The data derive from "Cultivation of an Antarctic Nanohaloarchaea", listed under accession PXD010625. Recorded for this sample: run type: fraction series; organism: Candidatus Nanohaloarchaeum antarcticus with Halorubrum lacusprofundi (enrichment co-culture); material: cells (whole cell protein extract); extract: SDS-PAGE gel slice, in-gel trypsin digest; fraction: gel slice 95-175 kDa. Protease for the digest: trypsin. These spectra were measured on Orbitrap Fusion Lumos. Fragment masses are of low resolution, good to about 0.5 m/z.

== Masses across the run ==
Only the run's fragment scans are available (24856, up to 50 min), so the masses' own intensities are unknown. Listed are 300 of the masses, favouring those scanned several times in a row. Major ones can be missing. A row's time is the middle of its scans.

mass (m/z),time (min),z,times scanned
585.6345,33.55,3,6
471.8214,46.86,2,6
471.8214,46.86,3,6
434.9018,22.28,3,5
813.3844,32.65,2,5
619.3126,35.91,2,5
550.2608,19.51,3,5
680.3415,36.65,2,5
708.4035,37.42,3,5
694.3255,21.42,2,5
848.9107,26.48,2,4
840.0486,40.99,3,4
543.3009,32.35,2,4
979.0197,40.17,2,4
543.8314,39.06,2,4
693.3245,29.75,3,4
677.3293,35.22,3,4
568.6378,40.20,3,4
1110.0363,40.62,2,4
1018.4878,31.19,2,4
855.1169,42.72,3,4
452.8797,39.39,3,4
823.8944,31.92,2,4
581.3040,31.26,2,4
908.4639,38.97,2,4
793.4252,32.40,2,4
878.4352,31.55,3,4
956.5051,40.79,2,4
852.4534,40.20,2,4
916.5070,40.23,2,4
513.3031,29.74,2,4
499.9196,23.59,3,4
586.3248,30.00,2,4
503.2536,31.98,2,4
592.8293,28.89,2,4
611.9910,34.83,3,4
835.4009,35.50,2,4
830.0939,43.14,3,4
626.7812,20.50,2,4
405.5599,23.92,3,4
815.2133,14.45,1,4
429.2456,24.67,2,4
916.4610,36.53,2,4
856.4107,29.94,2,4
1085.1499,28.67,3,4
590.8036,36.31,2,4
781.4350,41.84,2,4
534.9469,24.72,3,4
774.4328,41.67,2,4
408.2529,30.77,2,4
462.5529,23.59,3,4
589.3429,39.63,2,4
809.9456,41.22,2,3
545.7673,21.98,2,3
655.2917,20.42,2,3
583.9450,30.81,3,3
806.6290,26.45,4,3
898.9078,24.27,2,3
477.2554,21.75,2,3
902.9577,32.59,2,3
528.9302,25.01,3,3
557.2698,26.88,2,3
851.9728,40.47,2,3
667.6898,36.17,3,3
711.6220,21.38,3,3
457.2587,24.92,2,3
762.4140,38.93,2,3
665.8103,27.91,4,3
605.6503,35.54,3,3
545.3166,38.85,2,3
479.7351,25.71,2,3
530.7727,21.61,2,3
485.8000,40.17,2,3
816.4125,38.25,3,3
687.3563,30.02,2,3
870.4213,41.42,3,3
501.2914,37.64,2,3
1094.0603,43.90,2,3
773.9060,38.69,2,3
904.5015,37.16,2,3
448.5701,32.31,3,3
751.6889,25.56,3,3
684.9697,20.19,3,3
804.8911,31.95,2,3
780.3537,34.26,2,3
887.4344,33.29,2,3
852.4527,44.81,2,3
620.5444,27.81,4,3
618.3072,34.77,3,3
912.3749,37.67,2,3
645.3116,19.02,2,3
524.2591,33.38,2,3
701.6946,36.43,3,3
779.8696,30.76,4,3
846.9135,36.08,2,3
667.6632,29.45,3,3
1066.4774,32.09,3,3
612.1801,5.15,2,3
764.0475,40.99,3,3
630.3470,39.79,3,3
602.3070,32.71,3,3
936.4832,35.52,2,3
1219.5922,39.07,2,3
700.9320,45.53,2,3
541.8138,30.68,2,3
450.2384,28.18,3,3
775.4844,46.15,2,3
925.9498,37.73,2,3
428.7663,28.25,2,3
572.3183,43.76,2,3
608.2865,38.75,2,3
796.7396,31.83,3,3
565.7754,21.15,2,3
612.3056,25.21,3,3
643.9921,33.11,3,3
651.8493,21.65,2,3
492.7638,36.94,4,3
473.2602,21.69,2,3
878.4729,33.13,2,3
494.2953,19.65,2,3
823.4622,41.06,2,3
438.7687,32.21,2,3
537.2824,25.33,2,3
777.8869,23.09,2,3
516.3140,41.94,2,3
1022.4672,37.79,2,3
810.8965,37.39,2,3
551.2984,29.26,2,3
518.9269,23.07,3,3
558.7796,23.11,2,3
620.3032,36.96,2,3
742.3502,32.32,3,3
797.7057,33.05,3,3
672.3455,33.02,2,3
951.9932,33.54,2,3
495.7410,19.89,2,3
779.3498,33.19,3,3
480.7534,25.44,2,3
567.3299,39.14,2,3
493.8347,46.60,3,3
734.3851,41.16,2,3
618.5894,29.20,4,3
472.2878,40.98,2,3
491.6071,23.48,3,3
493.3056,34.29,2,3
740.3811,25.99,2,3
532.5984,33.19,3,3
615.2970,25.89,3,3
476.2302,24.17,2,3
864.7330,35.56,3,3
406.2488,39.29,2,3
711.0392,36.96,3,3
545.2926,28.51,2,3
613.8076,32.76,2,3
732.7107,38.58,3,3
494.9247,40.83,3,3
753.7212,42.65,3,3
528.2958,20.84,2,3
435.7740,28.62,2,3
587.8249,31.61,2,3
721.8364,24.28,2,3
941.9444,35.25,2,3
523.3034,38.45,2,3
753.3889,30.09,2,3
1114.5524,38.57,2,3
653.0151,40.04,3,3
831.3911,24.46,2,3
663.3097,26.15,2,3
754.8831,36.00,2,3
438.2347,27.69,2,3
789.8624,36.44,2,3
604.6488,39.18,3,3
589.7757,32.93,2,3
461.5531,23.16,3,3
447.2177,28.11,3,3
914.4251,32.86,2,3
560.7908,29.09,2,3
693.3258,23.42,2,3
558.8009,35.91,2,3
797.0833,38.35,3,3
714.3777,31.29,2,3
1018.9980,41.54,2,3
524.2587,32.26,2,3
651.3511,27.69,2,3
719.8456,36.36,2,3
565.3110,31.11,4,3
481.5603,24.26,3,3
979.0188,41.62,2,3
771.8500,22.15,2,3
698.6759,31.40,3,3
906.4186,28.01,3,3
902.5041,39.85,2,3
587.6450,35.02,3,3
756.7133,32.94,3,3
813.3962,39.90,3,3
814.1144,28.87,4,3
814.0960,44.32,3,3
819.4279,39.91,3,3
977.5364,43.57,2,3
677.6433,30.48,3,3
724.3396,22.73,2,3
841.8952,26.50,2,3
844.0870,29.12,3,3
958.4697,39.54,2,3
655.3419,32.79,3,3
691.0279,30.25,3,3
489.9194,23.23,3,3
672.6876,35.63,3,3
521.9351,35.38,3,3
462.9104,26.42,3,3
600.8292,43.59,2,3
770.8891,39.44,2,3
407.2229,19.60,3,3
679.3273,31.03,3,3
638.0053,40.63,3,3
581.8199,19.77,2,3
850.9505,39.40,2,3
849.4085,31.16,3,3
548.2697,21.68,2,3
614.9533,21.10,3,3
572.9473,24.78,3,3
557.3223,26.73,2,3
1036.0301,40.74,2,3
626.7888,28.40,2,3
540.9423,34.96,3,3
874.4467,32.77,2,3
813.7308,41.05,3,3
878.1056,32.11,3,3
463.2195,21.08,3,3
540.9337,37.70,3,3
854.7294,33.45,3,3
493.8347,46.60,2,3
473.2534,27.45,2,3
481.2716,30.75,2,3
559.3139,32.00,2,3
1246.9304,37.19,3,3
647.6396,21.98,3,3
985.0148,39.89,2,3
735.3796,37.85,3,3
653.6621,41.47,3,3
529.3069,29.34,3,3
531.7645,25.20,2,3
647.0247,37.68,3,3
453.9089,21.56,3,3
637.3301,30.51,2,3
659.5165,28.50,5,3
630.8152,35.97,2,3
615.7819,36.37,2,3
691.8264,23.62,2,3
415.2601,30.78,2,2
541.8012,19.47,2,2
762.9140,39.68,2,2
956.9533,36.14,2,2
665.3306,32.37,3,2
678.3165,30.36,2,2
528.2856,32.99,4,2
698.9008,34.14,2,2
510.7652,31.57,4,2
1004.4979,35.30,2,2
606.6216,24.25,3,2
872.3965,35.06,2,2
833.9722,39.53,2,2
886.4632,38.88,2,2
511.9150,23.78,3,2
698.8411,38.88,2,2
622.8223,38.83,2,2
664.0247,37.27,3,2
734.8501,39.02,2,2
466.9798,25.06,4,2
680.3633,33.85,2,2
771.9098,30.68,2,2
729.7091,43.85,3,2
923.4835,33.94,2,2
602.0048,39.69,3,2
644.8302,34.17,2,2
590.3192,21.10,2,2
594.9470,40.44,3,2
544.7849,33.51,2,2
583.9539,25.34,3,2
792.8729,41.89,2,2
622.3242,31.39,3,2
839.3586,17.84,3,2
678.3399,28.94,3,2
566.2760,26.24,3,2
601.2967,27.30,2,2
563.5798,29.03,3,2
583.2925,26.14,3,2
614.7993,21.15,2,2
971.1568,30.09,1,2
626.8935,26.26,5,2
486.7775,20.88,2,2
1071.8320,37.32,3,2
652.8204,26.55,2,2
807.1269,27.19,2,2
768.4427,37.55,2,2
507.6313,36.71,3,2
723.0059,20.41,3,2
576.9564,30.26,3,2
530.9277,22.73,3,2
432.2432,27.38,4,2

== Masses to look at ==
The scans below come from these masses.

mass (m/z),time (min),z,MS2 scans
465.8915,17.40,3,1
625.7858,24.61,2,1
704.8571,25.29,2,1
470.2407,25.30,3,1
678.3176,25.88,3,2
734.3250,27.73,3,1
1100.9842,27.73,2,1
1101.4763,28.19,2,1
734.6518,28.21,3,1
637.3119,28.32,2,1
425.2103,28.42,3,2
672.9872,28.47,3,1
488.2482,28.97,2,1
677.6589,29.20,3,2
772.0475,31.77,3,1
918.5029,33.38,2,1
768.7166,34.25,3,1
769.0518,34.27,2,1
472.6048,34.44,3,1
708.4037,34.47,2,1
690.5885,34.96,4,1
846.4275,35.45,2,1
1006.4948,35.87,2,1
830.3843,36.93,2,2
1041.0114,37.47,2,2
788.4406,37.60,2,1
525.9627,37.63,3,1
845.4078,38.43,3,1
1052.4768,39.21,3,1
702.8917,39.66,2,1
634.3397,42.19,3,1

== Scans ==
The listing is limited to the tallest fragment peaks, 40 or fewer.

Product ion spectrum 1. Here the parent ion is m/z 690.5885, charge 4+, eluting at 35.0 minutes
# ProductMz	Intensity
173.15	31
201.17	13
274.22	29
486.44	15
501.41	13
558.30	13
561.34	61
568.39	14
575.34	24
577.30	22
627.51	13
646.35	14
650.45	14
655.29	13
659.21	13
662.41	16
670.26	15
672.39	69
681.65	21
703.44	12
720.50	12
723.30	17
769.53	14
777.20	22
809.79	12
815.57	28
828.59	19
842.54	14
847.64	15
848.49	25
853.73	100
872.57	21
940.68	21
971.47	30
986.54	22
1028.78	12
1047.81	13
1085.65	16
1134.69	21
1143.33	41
Marked peaks: y2+ +VR = 274.22, y5+ +GED = 575.34, y6+ +K = 703.44, y17++ = 940.68, y17+++ = 627.51, y21+++ = 777.20, y23+++ +ND = 853.73, b2+ +TV = 201.17, b19++ = 1028.78, y5-NH3+ = 558.30, b6-H2O+ = 646.35, a2+ = 173.15
First choice: TVNDYANTHGLVDDLEANLKGEDVR picked at isotope +1 - 90%

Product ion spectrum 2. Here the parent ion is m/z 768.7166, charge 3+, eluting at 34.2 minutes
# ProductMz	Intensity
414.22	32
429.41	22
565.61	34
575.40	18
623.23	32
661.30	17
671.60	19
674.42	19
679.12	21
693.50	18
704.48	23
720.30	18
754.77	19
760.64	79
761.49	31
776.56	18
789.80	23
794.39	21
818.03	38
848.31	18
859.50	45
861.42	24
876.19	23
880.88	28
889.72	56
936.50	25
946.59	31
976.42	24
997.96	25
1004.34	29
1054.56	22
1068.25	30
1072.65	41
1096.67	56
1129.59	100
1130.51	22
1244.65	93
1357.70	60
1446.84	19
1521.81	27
Marked peaks: y5+ = 674.42, y9+ = 1072.65, y10+ +G = 1129.59, y10++ = 565.61, y11+ +D = 1244.65, y11++ = 623.23, y12+ +L = 1357.70, y13++ +Y = 760.64, y15++ +SL = 861.42, y16++ +G = 889.72, b5+ = 414.22, y9-H2O+ = 1054.56, y10+ 13C = 1130.51
First choice: LGGADLGSLYLDGPGEDEEKLR - 99%

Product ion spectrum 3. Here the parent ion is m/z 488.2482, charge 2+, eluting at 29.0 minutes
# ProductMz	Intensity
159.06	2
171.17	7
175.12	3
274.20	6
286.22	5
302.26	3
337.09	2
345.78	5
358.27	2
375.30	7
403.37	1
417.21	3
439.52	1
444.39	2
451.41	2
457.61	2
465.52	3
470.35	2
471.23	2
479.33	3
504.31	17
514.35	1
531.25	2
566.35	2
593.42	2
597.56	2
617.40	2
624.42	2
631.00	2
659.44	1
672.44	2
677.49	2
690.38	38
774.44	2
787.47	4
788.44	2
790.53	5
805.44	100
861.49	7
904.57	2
Marked peaks: y1+ +R = 175.12, y2+ +V = 274.20, y3+ +T = 375.30, y4+ +E = 504.31, y5+ +W = 690.38, y5++ = 345.78, y6+ +D = 805.44, y7+ +V = 904.57, b2+ +AV = 171.17, b3+ +D = 286.22, y3-NH3+ = 358.27, y5-H2O+ = 672.44, y6-H2O+ = 787.47, parent-H2O++ = 479.33
First choice: AVDWETVR - 99%

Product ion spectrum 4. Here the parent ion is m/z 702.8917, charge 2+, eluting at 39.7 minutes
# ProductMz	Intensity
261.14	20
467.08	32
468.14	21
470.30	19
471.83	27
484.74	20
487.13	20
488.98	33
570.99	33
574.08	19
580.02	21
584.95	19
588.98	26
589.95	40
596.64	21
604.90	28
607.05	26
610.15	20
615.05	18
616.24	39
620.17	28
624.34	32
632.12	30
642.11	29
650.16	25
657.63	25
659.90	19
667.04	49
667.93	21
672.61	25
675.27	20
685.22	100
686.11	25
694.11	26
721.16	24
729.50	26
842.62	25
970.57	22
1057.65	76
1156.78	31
Marked peaks: y3+ +GGK = 261.14, y6+ +ELI = 616.24, y7+ +I = 729.50, y8+ +I = 842.62, y9+ +Q = 970.57, y10+ +S = 1057.65, y11+ +V = 1156.78, y5-NH3+ = 470.30, parent-H2O++ = 694.11
First choice: M[Oxidation]TVSQIIELIGGK - 99%

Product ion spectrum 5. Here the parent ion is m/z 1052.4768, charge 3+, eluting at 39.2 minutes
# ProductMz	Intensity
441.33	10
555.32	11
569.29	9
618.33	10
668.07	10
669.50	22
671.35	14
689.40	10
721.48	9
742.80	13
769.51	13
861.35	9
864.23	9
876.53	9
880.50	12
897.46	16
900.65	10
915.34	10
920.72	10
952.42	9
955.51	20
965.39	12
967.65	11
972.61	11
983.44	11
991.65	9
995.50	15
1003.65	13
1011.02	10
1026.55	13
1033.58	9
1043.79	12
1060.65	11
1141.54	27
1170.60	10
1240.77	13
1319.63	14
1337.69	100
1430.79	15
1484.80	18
Marked peaks: y3+ +YMK = 441.33, y4+ +N = 555.32, y6+ +TL = 769.51, y8+ +QE = 1026.55, y9+ +D = 1141.54, y10+ +V = 1240.77, y11+ +P = 1337.69, y11++ = 669.50, y12+ +F = 1484.80, y17++ = 1011.02, b6+ = 618.33, b7+ +A = 689.40, b9+ +PE = 915.34, y7-H2O+ = 880.50, y11-H2O+ = 1319.63, b7-H2O+ = 671.35, b9-H2O+ = 897.46, b26-H2O++ = 1430.79
First choice: ATISNMAPEYGATC[Carbamidomethyl]GFFPVDQETLNYMK - 90%

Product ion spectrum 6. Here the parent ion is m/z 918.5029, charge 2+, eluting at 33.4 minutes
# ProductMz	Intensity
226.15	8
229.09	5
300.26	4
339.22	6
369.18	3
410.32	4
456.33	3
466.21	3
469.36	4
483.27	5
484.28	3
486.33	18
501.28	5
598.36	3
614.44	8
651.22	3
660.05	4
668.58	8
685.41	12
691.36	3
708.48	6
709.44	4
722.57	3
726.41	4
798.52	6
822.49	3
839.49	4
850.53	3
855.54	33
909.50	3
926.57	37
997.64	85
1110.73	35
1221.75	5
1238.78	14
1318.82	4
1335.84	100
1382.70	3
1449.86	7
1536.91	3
Marked peaks: y4+ = 486.33, y5+ +Q = 614.44, y6+ +A = 685.41, y7+ +L = 798.52, y8+ +G = 855.54, y9+ +A = 926.57, y10+ +A = 997.64, y11+ +I = 1110.73, y12+ +Q = 1238.78, y13+ +P = 1335.84, y14+ +N = 1449.86, y15+ +S = 1536.91, b2+ +LD = 229.09, b3+ +A = 300.26, b5+ +SN = 501.28, b6+ +P = 598.36, b7+ +Q = 726.41, b8+ +I = 839.49, y4-NH3+ = 469.36, y12-NH3+ = 1221.75, y13-NH3+ = 1318.82, b4-H2O+ = 369.18, b5-H2O+ = 483.27, b7-H2O+ = 708.48, b8-NH3+ = 822.49
First choice: LDASNPQIAAGLAQPLTR - 99%

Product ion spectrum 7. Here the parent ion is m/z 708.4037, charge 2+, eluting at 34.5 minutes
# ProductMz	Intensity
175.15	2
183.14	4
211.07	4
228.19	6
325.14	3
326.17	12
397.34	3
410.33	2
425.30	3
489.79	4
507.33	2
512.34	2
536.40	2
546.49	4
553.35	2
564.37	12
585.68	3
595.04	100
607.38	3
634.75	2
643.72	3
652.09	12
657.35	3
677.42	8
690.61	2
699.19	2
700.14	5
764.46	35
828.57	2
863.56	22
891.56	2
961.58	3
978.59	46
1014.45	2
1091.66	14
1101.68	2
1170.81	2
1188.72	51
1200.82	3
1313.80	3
Marked peaks: y1+ +R = 175.15, y4+ +GFK = 507.33, y5+ +G = 564.37, y6+ +L = 677.42, y7+ +S = 764.46, y8+ +V = 863.56, y9+ +D = 978.59, y9++ = 489.79, y10+ +L = 1091.66, y11+ +P = 1188.72, y11++ = 595.04, y12++ +N = 652.09, b2+ +LN = 228.19, b3+ +P = 325.14, b5+ +LD = 553.35, y9-NH3+ = 961.58, y11-H2O+ = 1170.81, b2-NH3+ = 211.07, b5-NH3+ = 536.40, b9-H2O+ = 891.56, a4+ = 410.33
First choice: LNPLDVSLGGFKR - 99%

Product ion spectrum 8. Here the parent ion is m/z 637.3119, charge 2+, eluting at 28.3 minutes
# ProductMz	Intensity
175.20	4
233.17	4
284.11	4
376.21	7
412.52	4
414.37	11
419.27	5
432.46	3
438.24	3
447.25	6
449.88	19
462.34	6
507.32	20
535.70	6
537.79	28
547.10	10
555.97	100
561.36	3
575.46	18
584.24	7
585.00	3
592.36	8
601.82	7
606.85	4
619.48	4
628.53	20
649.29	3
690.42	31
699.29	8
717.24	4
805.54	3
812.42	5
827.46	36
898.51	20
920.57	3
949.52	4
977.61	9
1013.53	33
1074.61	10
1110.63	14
Marked peaks: y1+ +R = 175.20, y4+ +SSL = 462.34, y5+ +L = 575.46, y6+ +D = 690.42, y7+ +H = 827.46, y7++ = 414.37, y8+ +A = 898.51, y8++ = 449.88, y9+ +D = 1013.53, y9++ = 507.32, y10+ +P = 1110.63, y10++ = 555.97, b3+ +YPD = 376.21, b4+ +A = 447.25, b5+ +H = 584.24, b6+ +D = 699.29, b7+ +L = 812.42, y10-H2O++ = 547.10, a2+ = 233.17, a4+ = 419.27, parent-H2O++ = 628.53
First choice: YPDAHDLSSLR - 99%

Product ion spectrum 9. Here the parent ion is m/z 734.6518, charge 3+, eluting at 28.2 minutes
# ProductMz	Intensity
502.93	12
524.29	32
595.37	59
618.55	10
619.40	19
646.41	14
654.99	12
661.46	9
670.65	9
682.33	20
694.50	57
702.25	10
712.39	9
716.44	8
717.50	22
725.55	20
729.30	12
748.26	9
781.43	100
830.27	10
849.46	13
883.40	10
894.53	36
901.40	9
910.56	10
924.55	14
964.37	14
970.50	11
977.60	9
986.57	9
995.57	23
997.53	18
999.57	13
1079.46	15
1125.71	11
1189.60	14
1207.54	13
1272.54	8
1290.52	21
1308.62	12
Marked peaks: y4+ = 524.29, y5+ +A = 595.37, y6+ +V = 694.50, y7+ +S = 781.43, y8+ +L = 894.53, y9+ +T = 995.57, b8+ = 619.40, b9+ +E = 748.26, b10+ +T = 849.46, b11+ +D = 964.37, b12+ +D = 1079.46, b13+ +Q = 1207.54, b14+ +T = 1308.62, b14++ = 654.99, b14-H2O+ = 1290.52
First choice: ASGSSGN[Deamidated]GETDDQTLSVAYEGR - 85%

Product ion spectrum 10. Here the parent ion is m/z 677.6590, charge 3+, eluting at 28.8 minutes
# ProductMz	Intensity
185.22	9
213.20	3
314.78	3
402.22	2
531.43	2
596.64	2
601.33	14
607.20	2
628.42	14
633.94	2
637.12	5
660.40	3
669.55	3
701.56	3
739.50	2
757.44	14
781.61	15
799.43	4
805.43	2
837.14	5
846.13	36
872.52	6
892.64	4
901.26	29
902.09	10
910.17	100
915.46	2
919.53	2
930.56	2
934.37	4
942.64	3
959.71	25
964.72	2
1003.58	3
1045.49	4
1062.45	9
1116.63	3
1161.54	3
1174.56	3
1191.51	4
Marked peaks: no ion series assigned
First choice: no confident match

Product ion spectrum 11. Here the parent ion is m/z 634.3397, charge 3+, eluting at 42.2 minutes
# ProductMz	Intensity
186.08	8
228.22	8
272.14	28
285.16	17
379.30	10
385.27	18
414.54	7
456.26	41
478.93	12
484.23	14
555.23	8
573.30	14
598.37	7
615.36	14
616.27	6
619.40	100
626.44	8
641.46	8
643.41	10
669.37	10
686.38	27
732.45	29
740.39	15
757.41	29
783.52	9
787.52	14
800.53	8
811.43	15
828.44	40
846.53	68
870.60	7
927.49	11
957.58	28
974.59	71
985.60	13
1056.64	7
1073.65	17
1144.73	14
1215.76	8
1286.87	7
Marked peaks: y2+ +PR = 272.14, y3+ +I = 385.27, y4+ +A = 456.26, y5+ +Y = 619.40, y6+ +L = 732.45, y7+ +N = 846.53, y8+ +Q = 974.59, y9+ +V = 1073.65, y10+ +A = 1144.73, y10++ = 573.30, y11+ +A = 1215.76, y12+ +A = 1286.87, b2+ +NA = 186.08, b3+ +V = 285.16, b5+ +QA = 484.23, b6+ +M = 615.36, b7+ +A = 686.38, b8+ +A = 757.41, b8++ = 379.30, b9+ +A = 828.44, b10+ +V = 927.49, y8-NH3+ = 957.58, y9-NH3+ = 1056.64, b6-NH3+ = 598.37, b7-NH3+ = 669.37, b8-NH3+ = 740.39, b9-NH3+ = 811.43, b6+ 13C = 616.27
First choice: NAVQAMAAAVQNLYAIPR - 99%

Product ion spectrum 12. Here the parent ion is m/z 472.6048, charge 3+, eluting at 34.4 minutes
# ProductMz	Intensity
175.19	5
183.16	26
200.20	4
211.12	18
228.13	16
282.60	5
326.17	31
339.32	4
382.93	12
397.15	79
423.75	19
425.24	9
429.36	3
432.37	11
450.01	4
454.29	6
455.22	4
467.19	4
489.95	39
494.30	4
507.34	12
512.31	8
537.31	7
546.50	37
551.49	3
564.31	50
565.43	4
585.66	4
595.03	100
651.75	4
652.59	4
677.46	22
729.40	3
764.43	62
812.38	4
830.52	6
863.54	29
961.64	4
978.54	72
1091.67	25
The same neutral mass as scan 7, in a different charge state and at about the same time. Shared peaks include that scan's y6+, y7+, y8+, y9+, y9++, y10+, y11++ and y12++.
Marked peaks: y1+ +R = 175.19, y4+ +GFK = 507.34, y5+ +G = 564.31, y6+ +L = 677.46, y6++ = 339.32, y7+ +S = 764.43, y7++ = 382.93, y8+ +V = 863.54, y9+ +D = 978.54, y9++ = 489.95, y10+ +L = 1091.67, y10++ = 546.50, y11++ +P = 595.03, y11+++ = 397.15, y12++ +N = 651.75, b2+ +LN = 228.13, y9-NH3+ = 961.64, y10-H2O++ = 537.31, b2-NH3+ = 211.12, a2+ = 200.20, y8-NH3++ or y8-H2O++ = 423.75, y8++ or y3-H2O+ = 432.37, y5+ 13C = 565.43
First choice: LNPLDVSLGGFKR - 99%

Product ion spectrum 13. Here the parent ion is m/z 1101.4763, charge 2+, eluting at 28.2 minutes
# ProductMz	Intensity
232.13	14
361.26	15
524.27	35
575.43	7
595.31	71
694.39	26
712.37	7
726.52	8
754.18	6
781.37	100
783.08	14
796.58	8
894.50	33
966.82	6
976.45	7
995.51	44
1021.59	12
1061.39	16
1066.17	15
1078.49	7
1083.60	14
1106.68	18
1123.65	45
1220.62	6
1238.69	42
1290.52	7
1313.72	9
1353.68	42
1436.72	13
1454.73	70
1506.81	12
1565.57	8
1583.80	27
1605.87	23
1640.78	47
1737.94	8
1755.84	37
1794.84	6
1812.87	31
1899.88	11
Same neutral mass as scan 9, at another charge and at about the same time. Recurring here: scan 9's y4+, y5+, y6+, y7+, y8+ and y9+.
Marked peaks: y2+ +GR = 232.13, y3+ +E = 361.26, y4+ +Y = 524.27, y5+ +A = 595.31, y6+ +V = 694.39, y7+ +S = 781.37, y8+ +L = 894.50, y9+ +T = 995.51, y10+ +Q = 1123.65, y11+ +D = 1238.69, y12+ +D = 1353.68, y13+ +T = 1454.73, y14+ +E = 1583.80, y15+ +G = 1640.78, y16+ +N[Deamidated] = 1755.84, y17+ +G = 1812.87, y18+ +S = 1899.88, y21++ +SGS = 1066.17, y10-NH3+ = 1106.68, y11-H2O+ = 1220.62, y13-H2O+ = 1436.72, y16-H2O+ = 1737.94, y17-H2O+ = 1794.84, b12-H2O+ = 1061.39, b14-H2O+ = 1290.52
First choice: ASGSSGN[Deamidated]GETDDQTLSVAYEGR - 95%

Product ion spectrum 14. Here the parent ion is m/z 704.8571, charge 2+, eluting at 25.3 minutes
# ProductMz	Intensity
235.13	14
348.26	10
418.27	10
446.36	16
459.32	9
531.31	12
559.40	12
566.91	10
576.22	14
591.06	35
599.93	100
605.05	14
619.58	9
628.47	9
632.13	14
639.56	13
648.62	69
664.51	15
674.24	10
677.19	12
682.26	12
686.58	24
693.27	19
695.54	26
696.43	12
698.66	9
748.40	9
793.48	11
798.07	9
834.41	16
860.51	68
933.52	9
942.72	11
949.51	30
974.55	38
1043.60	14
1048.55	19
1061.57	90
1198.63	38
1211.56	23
Marked peaks: y7+ = 860.51, y8+ +N = 974.55, y9+ +S = 1061.57, y10+ +H = 1198.63, y10++ = 599.93, y11++ +P = 648.62, b3+ +IPH = 348.26, b7+ = 793.48, y9-H2O+ = 1043.60, y10-H2O++ = 591.06, y11-H2O++ = 639.56, b6-H2O+ = 628.47, b5-H2O+ or y9++ = 531.31
First choice: IPHSNPFQQNAR - 99%

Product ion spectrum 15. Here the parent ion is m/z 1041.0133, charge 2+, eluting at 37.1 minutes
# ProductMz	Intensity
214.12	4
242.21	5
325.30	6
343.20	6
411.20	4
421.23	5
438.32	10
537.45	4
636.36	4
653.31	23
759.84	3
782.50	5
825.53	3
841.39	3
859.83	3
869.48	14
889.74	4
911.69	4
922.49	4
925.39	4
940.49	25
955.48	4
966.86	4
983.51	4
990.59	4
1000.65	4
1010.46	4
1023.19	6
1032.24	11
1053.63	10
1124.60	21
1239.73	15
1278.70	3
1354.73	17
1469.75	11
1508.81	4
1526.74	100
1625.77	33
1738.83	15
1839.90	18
Marked peaks: y5+ = 653.31, y6+ +E = 782.50, y7+ +S = 869.48, y8+ +A = 940.49, y9+ +L = 1053.63, y10+ +A = 1124.60, y11+ +D = 1239.73, y12+ +D = 1354.73, y13+ +D = 1469.75, y14+ +G = 1526.74, y15+ +V = 1625.77, y16+ +L = 1738.83, y17+ +T = 1839.90, b2+ +QL = 242.21, b3+ +T = 343.20, y5-NH3+ = 636.36, y8-H2O+ = 922.49, y17-H2O++ = 911.69, b3-H2O+ = 325.30, b4-H2O+ = 438.32, b5-H2O+ = 537.45, b8-NH3+ = 825.53, b10-H2O+ = 1010.46, a2+ = 214.12, a10+ = 1000.65, parent-H2O++ = 1032.24
First choice: QLTLVGDDDALASEPFYAR - 99%

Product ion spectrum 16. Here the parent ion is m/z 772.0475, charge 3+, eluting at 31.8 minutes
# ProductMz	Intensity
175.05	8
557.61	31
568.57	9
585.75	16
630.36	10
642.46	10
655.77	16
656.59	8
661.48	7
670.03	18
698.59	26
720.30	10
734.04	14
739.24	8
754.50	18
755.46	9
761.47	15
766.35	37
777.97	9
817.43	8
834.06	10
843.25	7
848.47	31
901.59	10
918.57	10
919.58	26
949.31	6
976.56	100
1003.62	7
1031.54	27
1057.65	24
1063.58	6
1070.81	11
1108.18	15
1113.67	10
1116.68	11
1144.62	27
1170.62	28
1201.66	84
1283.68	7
Marked peaks: y1+ +R = 175.05, y5+ = 630.36, y6+ +M = 761.47, y7+ +S = 848.47, y8+ +A = 919.58, y9+ +G = 976.56, y10+ +H = 1113.67, y10++ = 557.61, y11+ +G = 1170.62, y11++ = 585.75, y12+ +I = 1283.68, y12++ = 642.46, y19+++ = 720.30, y20++ +G = 1108.18, y20+++ = 739.24, b7+ = 817.43, b8+ +T = 918.57, b9+ +I = 1031.54, b10+ +I = 1144.62, b11+ +G = 1201.66, b12++ +H = 670.03, b13++ +G = 698.59, b14++ +A = 734.04, b16++ +SM = 843.25, y8-H2O+ = 901.59, b16-H2O++ = 834.06, a9+ = 1003.62, b20++ or y19-H2O++ = 1070.81, parent-H2O+++ = 766.35
First choice: VGEMERDTIIGHGASMVLNER - 99%

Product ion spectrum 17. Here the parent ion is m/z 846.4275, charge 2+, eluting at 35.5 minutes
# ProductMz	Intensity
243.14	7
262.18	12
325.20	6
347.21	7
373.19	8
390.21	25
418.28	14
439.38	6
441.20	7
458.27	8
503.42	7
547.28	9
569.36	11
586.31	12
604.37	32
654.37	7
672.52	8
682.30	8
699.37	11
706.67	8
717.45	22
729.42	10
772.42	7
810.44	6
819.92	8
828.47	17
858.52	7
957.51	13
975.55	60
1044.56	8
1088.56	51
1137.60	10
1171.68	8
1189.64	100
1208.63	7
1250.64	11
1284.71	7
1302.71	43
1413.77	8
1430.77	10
Marked peaks: y3+ +AEK = 347.21, y4+ +A = 418.28, y5+ +E = 547.28, y9+ = 975.55, y10+ +I = 1088.56, y11+ +T = 1189.64, y12+ +L = 1302.71, y13+ +Q = 1430.77, b2+ +FN = 262.18, b3+ +Q = 390.21, b4+ +L = 503.42, y11-H2O+ = 1171.68, y12-H2O+ = 1284.71, y13-NH3+ = 1413.77, b3-NH3+ = 373.19, b5-H2O+ or y6-H2O+ = 586.31, y6+ or b5+ = 604.37, b6-H2O+ or y7-H2O+ = 699.37, b6+ or y7+ = 717.45, b7-H2O+ or y8-H2O+ = 828.47, b8-H2O+ or y9-H2O+ = 957.51
First choice: FNQLTIEELGEAAEK - 99%

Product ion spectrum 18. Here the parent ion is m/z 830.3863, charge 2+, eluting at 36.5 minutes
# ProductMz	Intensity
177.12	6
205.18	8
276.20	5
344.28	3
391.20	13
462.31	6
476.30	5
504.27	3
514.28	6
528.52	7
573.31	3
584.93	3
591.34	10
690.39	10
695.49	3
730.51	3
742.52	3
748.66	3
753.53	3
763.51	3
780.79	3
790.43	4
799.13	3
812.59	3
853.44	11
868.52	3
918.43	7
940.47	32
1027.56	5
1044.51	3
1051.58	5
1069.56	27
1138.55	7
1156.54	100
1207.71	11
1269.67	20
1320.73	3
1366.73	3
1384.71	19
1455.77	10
Marked peaks: y3+ +TWR = 462.31, y5+ +VE = 690.39, y6+ +Y = 853.44, y7+ +S = 940.47, y9+ +SE = 1156.54, y10+ +I = 1269.67, y11+ +D = 1384.71, y12+ +A = 1455.77, b2+ +GF = 205.18, b3+ +A = 276.20, b4+ +D = 391.20, b5+ +I = 504.27, y2-NH3+ = 344.28, y9-H2O+ = 1138.55, y11-H2O+ = 1366.73, b8-NH3+ = 790.43, a2+ = 177.12, a5+ = 476.30, b6+ or y4+ = 591.34, y8+ or b10+ = 1069.56
First choice: GFADISESYVETWR - 99%

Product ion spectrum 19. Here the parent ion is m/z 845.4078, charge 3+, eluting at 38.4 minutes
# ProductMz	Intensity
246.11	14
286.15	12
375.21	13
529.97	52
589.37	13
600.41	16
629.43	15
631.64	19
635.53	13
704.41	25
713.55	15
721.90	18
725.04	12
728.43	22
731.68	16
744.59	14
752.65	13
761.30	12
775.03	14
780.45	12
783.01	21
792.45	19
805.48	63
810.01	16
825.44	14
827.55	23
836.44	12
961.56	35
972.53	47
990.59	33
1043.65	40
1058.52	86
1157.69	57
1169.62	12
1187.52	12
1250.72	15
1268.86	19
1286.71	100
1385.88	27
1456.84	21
Marked peaks: y2+ +AR = 246.11, y5+ +IDD = 589.37, y6+ +D = 704.41, y7+ +T = 805.48, y9+ +GV = 961.56, y10+ +P = 1058.52, y10++ = 529.97, y11+ +E = 1187.52, y11-H2O+ = 1169.62, b5-H2O+ = 600.41, b6-H2O+ = 728.43, b8-H2O+ = 990.59
First choice: EPPFFKDFPLEEPGVTDIDDAR - 90%

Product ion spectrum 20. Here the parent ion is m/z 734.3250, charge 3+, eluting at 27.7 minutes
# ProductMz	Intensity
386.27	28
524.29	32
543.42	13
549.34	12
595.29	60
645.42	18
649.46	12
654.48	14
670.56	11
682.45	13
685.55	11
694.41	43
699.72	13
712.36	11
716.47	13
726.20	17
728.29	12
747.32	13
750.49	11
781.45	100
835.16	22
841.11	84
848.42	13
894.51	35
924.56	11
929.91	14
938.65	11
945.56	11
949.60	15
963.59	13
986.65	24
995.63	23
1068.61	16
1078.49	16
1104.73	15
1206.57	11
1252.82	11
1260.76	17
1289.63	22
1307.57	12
Against scan 9, this peptide measures about 0.98 Da lighter. The peaks in common include that scan's y4+, y5+, y6+, y7+, y8+ and y9+.
Marked peaks: y4+ = 524.29, y5+ +A = 595.29, y6+ +V = 694.41, y7+ +S = 781.45, y8+ +L = 894.51, y9+ +T = 995.63, b9+ = 747.32, b10+ +T = 848.42, b12+ +DD = 1078.49, b13+ +Q = 1206.57, b14+ +T = 1307.57, b14++ = 654.48, b14-H2O++ = 645.42
First choice: ASGSSGNGETDDQTLSVAYEGR - 99%

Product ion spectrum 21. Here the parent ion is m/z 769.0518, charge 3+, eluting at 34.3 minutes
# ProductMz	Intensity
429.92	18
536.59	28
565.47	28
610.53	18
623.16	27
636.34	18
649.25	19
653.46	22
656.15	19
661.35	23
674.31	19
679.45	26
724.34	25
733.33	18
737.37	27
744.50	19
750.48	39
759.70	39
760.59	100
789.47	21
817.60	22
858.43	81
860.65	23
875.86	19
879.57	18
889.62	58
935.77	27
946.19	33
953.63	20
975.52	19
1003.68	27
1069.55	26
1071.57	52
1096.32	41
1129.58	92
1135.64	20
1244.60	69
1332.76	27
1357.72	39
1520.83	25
Marked peaks: y5+ = 674.31, y6+ +D = 789.47, y8+ +GE = 975.52, y10+ +GP = 1129.58, y10++ = 565.47, y11+ +D = 1244.60, y11++ = 623.16, y12+ +L = 1357.72, y12++ = 679.45, y13+ +Y = 1520.83, y13++ = 760.59, y14++ +L = 817.60, y16++ +GS = 889.62, y17++ +L = 946.19, y18++ +D = 1003.68, y21++ +GGA = 1096.32, b8-H2O+ = 653.46
First choice: LGGADLGSLYLDGPGEDEEKLR picked at isotope +1 - 99%

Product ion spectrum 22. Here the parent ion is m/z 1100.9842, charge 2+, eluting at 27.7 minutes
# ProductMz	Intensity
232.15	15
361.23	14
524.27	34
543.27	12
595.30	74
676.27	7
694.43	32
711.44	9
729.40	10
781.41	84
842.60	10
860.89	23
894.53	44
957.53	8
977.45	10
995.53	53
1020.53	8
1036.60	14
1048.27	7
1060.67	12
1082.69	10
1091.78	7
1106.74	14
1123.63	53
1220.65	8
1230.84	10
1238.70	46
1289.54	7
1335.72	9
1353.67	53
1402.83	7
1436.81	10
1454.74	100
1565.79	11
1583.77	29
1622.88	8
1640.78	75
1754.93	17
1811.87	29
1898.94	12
Same neutral mass as scan 20, at another charge and at about the same time. Shared peaks include that scan's y4+, y5+, y6+, y7+, y8+ and y9+.
Marked peaks: y2+ +GR = 232.15, y3+ +E = 361.23, y4+ +Y = 524.27, y5+ +A = 595.30, y6+ +V = 694.43, y7+ +S = 781.41, y8+ +L = 894.53, y9+ +T = 995.53, y10+ +Q = 1123.63, y11+ +D = 1238.70, y12+ +D = 1353.67, y13+ +T = 1454.74, y14+ +E = 1583.77, y15+ +G = 1640.78, y16+ +N = 1754.93, y17+ +G = 1811.87, y18+ +S = 1898.94, y6-H2O+ = 676.27, y11-H2O+ = 1220.65, y12-H2O+ = 1335.72, y13-H2O+ = 1436.81, y14-H2O+ = 1565.79, b7-H2O+ = 543.27, b9-H2O+ = 729.40, b14-H2O+ = 1289.54, parent-H2O++ = 1091.78
First choice: ASGSSGNGETDDQTLSVAYEGR - 99%

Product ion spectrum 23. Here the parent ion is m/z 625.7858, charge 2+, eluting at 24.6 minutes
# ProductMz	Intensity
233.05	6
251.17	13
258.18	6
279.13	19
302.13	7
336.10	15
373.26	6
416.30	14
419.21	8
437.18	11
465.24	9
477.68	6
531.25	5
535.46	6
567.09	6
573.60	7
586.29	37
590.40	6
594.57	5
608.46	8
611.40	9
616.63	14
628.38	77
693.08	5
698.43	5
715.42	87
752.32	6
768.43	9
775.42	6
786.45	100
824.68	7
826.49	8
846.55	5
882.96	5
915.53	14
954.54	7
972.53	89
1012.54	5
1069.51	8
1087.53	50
Marked peaks: y3+ +QLR = 416.30, y4+ +D = 531.25, y5+ +P = 628.38, y6+ +S = 715.42, y7+ +A = 786.45, y8+ +E = 915.53, y9+ +G = 972.53, y10+ +D = 1087.53, b2+ +YD = 279.13, b3+ +G = 336.10, b4+ +E = 465.24, y5-NH3+ = 611.40, y6-NH3+ = 698.43, y7-H2O+ = 768.43, y9-H2O+ = 954.54, y10-H2O+ = 1069.51, a2+ = 251.17, a4+ = 437.18, parent-H2O++ = 616.63
First choice: YDGEASPDQLR - 99%

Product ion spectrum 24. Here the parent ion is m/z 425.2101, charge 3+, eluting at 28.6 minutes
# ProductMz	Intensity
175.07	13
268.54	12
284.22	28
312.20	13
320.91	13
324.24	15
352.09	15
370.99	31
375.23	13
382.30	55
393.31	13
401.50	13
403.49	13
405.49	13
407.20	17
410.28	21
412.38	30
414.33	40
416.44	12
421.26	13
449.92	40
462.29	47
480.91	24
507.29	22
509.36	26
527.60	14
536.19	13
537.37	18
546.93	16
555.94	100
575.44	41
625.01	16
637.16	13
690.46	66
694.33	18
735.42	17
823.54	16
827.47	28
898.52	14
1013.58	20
The same neutral mass as scan 8, in a different charge state and at about the same time. The peaks in common include scan 8's y6+, y7+, y7++, y8+, y8++, y9+, y9++ and y10++.
Marked peaks: y1+ +R = 175.07, y3+ +SL = 375.23, y4+ +S = 462.29, y5+ +L = 575.44, y6+ +D = 690.46, y7+ +H = 827.47, y7++ = 414.33, y8+ +A = 898.52, y8++ = 449.92, y9+ +D = 1013.58, y9++ = 507.29, y10++ +P = 555.94, y10+++ = 370.99, y7-H2O++ = 405.49, y10-H2O++ = 546.93
First choice: YPDAHDLSSLR - 99%

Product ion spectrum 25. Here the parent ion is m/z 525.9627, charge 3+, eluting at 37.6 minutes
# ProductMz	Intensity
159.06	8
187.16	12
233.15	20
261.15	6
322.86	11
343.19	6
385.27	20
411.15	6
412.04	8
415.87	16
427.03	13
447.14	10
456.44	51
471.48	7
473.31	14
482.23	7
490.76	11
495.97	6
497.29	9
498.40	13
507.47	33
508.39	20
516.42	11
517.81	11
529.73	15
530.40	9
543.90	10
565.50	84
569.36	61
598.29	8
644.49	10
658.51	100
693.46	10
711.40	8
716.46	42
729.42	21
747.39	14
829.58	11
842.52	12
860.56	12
Marked peaks: y3+ +PLR = 385.27, y4+ +A = 456.44, y5+ +I = 569.36, y6+ +F = 716.46, y7+ +L = 829.58, y10++ +GTA = 529.73, b8+ = 747.39, b9+ +L = 860.56, a2+ = 187.16
First choice: TLSESGTALFIAPLR - 90%

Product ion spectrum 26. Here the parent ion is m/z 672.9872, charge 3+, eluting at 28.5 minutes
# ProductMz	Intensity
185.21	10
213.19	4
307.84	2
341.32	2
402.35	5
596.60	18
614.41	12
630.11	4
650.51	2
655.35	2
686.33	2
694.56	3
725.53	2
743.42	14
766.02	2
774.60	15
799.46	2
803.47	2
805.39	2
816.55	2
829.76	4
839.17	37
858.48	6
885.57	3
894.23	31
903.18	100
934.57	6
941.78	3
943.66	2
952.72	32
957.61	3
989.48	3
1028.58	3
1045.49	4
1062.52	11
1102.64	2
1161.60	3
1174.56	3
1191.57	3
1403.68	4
Marked peaks: y3+ +NIR = 402.35, y5+ +PD = 614.41, y5++ = 307.84, y6+ +E = 743.42, y7+ +D = 858.48, y8+ +M = 989.48, y9+ +L = 1102.64, y10++ +R = 630.11, y11++ +E = 694.56, y12++ +C[Carbamidomethyl] = 774.60, y13++ +E = 839.17, y14++ +Q = 903.18, y15++ +V = 952.72, b2+ +IV = 213.19, b3+ +Q = 341.32, b8+ = 1028.58, b11+ +MDE = 1403.68, y14-H2O++ = 894.23, b13-H2O++ = 799.46, a2+ = 185.21, y14-H2O+++ or y14-NH3+++ = 596.60
First choice: IVQEC[Carbamidomethyl]ERLMDEPDNIR - 99%

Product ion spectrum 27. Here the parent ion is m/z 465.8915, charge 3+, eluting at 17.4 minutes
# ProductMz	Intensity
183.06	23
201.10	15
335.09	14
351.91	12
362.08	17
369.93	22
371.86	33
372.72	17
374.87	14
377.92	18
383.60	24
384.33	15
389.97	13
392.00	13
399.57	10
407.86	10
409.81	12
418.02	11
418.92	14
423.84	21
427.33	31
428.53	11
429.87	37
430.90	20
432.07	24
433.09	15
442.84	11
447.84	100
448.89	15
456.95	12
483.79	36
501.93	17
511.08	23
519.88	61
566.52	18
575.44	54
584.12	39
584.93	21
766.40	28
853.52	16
Marked peaks: no ion series assigned
First choice: unassigned

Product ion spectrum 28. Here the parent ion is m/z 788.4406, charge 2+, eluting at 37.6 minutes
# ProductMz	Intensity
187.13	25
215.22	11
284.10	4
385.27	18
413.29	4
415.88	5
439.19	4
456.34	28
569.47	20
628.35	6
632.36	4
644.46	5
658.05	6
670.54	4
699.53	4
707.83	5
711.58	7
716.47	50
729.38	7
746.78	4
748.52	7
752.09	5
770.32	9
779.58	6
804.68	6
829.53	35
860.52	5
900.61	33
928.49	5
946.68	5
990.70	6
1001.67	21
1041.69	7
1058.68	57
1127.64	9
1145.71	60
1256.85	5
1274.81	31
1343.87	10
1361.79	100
Same neutral mass as scan 25, in a different charge state and at about the same time. Recurring here: scan 25's b9+, y3+, y4+, y5+, y6+ and y7+.
Marked peaks: y3+ +PLR = 385.27, y4+ +A = 456.34, y5+ +I = 569.47, y6+ +F = 716.47, y7+ +L = 829.53, y8+ +A = 900.61, y9+ +T = 1001.67, y10+ +G = 1058.68, y11+ +S = 1145.71, y12+ +E = 1274.81, y13+ +S = 1361.79, b2+ +TL = 215.22, b9+ = 860.52, y6-NH3+ = 699.53, y10-NH3+ = 1041.69, y11-H2O+ = 1127.64, y12-H2O+ = 1256.85, y13-H2O+ = 1343.87, b3-H2O+ = 284.10, b4-H2O+ = 413.29, b8-H2O+ = 729.38, a2+ = 187.13, parent-H2O++ = 779.58
First choice: TLSESGTALFIAPLR - 99%

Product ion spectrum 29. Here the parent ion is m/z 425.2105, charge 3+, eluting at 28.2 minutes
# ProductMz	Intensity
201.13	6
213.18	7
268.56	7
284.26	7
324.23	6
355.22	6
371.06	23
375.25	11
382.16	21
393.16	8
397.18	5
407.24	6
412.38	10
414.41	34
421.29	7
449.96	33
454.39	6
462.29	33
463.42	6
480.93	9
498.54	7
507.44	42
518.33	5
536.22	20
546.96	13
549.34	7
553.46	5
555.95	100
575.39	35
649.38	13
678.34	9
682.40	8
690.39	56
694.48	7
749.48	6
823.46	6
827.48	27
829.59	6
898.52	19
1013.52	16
Same neutral mass as scan 8, in a different charge state and at about the same time. Recurring here: that scan's y6+, y7+, y7++, y8+, y8++, y9+, y9++ and y10++.
Marked peaks: y3+ +SLR = 375.25, y4+ +S = 462.29, y5+ +L = 575.39, y6+ +D = 690.39, y7+ +H = 827.48, y7++ = 414.41, y8+ +A = 898.52, y8++ = 449.96, y9+ +D = 1013.52, y9++ = 507.44, y10++ +P = 555.95, y10+++ = 371.06, y10-H2O++ = 546.96, y4+ 13C = 463.42
First choice: YPDAHDLSSLR - 99%

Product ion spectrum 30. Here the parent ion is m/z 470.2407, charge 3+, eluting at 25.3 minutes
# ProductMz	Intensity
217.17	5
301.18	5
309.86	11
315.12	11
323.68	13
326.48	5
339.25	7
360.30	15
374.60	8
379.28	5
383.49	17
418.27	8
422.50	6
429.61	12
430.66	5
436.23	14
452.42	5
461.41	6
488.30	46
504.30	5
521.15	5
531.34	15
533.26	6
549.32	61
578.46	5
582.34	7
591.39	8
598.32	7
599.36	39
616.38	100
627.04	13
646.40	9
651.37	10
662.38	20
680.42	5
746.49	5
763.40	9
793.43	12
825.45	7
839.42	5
Marked peaks: y3+ +NAR = 360.30, y4+ +Q = 488.30, y5+ +Q = 616.38, y6+ +F = 763.40, b5+ = 549.32, b6+ +P = 646.40, b6++ = 323.68, b7+ +F = 793.43, b8++ +Q = 461.41, b10++ +QN = 582.34, y5-H2O+ = 598.32, b4-NH3+ = 418.27, b8-H2O++ = 452.42, y9++ or b5-H2O+ = 531.34, y5-NH3+ or y10++ = 599.36
First choice: IPHSNPFQQNAR - 99%

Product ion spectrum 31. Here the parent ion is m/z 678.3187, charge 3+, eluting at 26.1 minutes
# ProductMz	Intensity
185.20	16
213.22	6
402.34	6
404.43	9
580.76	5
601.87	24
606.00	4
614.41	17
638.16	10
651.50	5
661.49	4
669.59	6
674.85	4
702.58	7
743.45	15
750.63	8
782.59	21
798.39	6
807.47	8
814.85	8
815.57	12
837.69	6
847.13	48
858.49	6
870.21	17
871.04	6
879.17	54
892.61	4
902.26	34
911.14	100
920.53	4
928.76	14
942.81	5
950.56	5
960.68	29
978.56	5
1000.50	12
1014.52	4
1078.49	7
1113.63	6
Against scan 26, the neutral mass is about 15.99 Da heavier. Recurring here: that scan's b2+, y3+, y5+, y6+ and y7+. Shifted by that mass, divided by the ion's charge: that scan's y10++ to 638.16, y11++ to 702.58, y12++ to 782.59, y13++ to 847.13, y14++ to 911.14.
Marked peaks: y3+ +NIR = 402.34, y5+ +PD = 614.41, y6+ +E = 743.45, y7+ +D = 858.49, y10++ +RLM[Oxidation] = 638.16, y11++ +E = 702.58, y12++ +C[Carbamidomethyl] = 782.59, y13++ +E = 847.13, y14++ +Q = 911.14, y15++ +V = 960.68, b2+ +IV = 213.22, y14-H2O++ = 902.26, y14-H2O+++ = 601.87, b13-H2O++ = 807.47, a2+ = 185.20
First choice: IVQEC[Carbamidomethyl]ERLM[Oxidation]DEPDNIR - 99%

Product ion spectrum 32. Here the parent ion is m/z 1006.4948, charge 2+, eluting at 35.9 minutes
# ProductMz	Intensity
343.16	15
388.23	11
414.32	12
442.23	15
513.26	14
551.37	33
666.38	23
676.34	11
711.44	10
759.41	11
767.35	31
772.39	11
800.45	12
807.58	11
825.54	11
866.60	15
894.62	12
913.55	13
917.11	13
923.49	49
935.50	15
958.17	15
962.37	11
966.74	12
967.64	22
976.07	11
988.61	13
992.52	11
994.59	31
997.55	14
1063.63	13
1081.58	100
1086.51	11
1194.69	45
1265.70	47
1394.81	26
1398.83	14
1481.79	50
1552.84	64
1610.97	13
Marked peaks: y3+ +LQK = 388.23, y4+ +Y = 551.37, y5+ +D = 666.38, y6+ +T = 767.35, y7+ +V = 866.60, y8+ +G = 923.49, y9+ +A = 994.59, y10+ +S = 1081.58, y11+ +I = 1194.69, y12+ +A = 1265.70, y13+ +E = 1394.81, y14+ +S = 1481.79, y15+ +A = 1552.84, y10-H2O+ = 1063.63, b4-H2O+ = 343.16, b5-H2O+ = 442.23, b6-H2O+ = 513.26, b9-H2O+ = 800.45, b10-H2O+ = 913.55, parent-H2O++ = 997.55
First choice: GSESVASEAISAGVTDYLQK - 99%

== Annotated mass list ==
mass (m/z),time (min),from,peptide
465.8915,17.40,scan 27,not assigned
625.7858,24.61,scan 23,YDGEASPDQLR
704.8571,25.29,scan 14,IPHSNPFQQNAR
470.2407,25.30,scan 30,IPHSNPFQQNAR
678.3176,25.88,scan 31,IVQEC[Carbamidomethyl]ERLM[Oxidation]DEPDNIR
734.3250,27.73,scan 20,ASGSSGNGETDDQTLSVAYEGR
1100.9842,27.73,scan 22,ASGSSGNGETDDQTLSVAYEGR
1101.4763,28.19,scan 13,ASGSSGN[Deamidated]GETDDQTLSVAYEGR
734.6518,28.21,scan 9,ASGSSGN[Deamidated]GETDDQTLSVAYEGR
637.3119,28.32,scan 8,YPDAHDLSSLR
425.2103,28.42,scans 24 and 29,YPDAHDLSSLR
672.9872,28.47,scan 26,IVQEC[Carbamidomethyl]ERLMDEPDNIR
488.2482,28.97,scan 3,AVDWETVR
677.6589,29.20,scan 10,not assigned
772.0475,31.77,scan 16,VGEMERDTIIGHGASMVLNER
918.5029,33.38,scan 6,LDASNPQIAAGLAQPLTR
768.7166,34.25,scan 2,LGGADLGSLYLDGPGEDEEKLR
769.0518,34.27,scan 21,LGGADLGSLYLDGPGEDEEKLR picked at isotope +1
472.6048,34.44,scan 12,LNPLDVSLGGFKR
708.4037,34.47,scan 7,LNPLDVSLGGFKR
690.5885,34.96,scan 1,TVNDYANTHGLVDDLEANLKGEDVR picked at isotope +1
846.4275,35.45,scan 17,FNQLTIEELGEAAEK
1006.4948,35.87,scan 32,GSESVASEAISAGVTDYLQK
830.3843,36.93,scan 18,GFADISESYVETWR
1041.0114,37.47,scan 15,QLTLVGDDDALASEPFYAR
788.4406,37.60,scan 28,TLSESGTALFIAPLR
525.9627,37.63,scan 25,TLSESGTALFIAPLR
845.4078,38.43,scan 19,EPPFFKDFPLEEPGVTDIDDAR
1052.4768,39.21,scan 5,ATISNMAPEYGATC[Carbamidomethyl]GFFPVDQETLNYMK
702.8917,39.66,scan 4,M[Oxidation]TVSQIIELIGGK
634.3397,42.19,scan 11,NAVQAMAAAVQNLYAIPR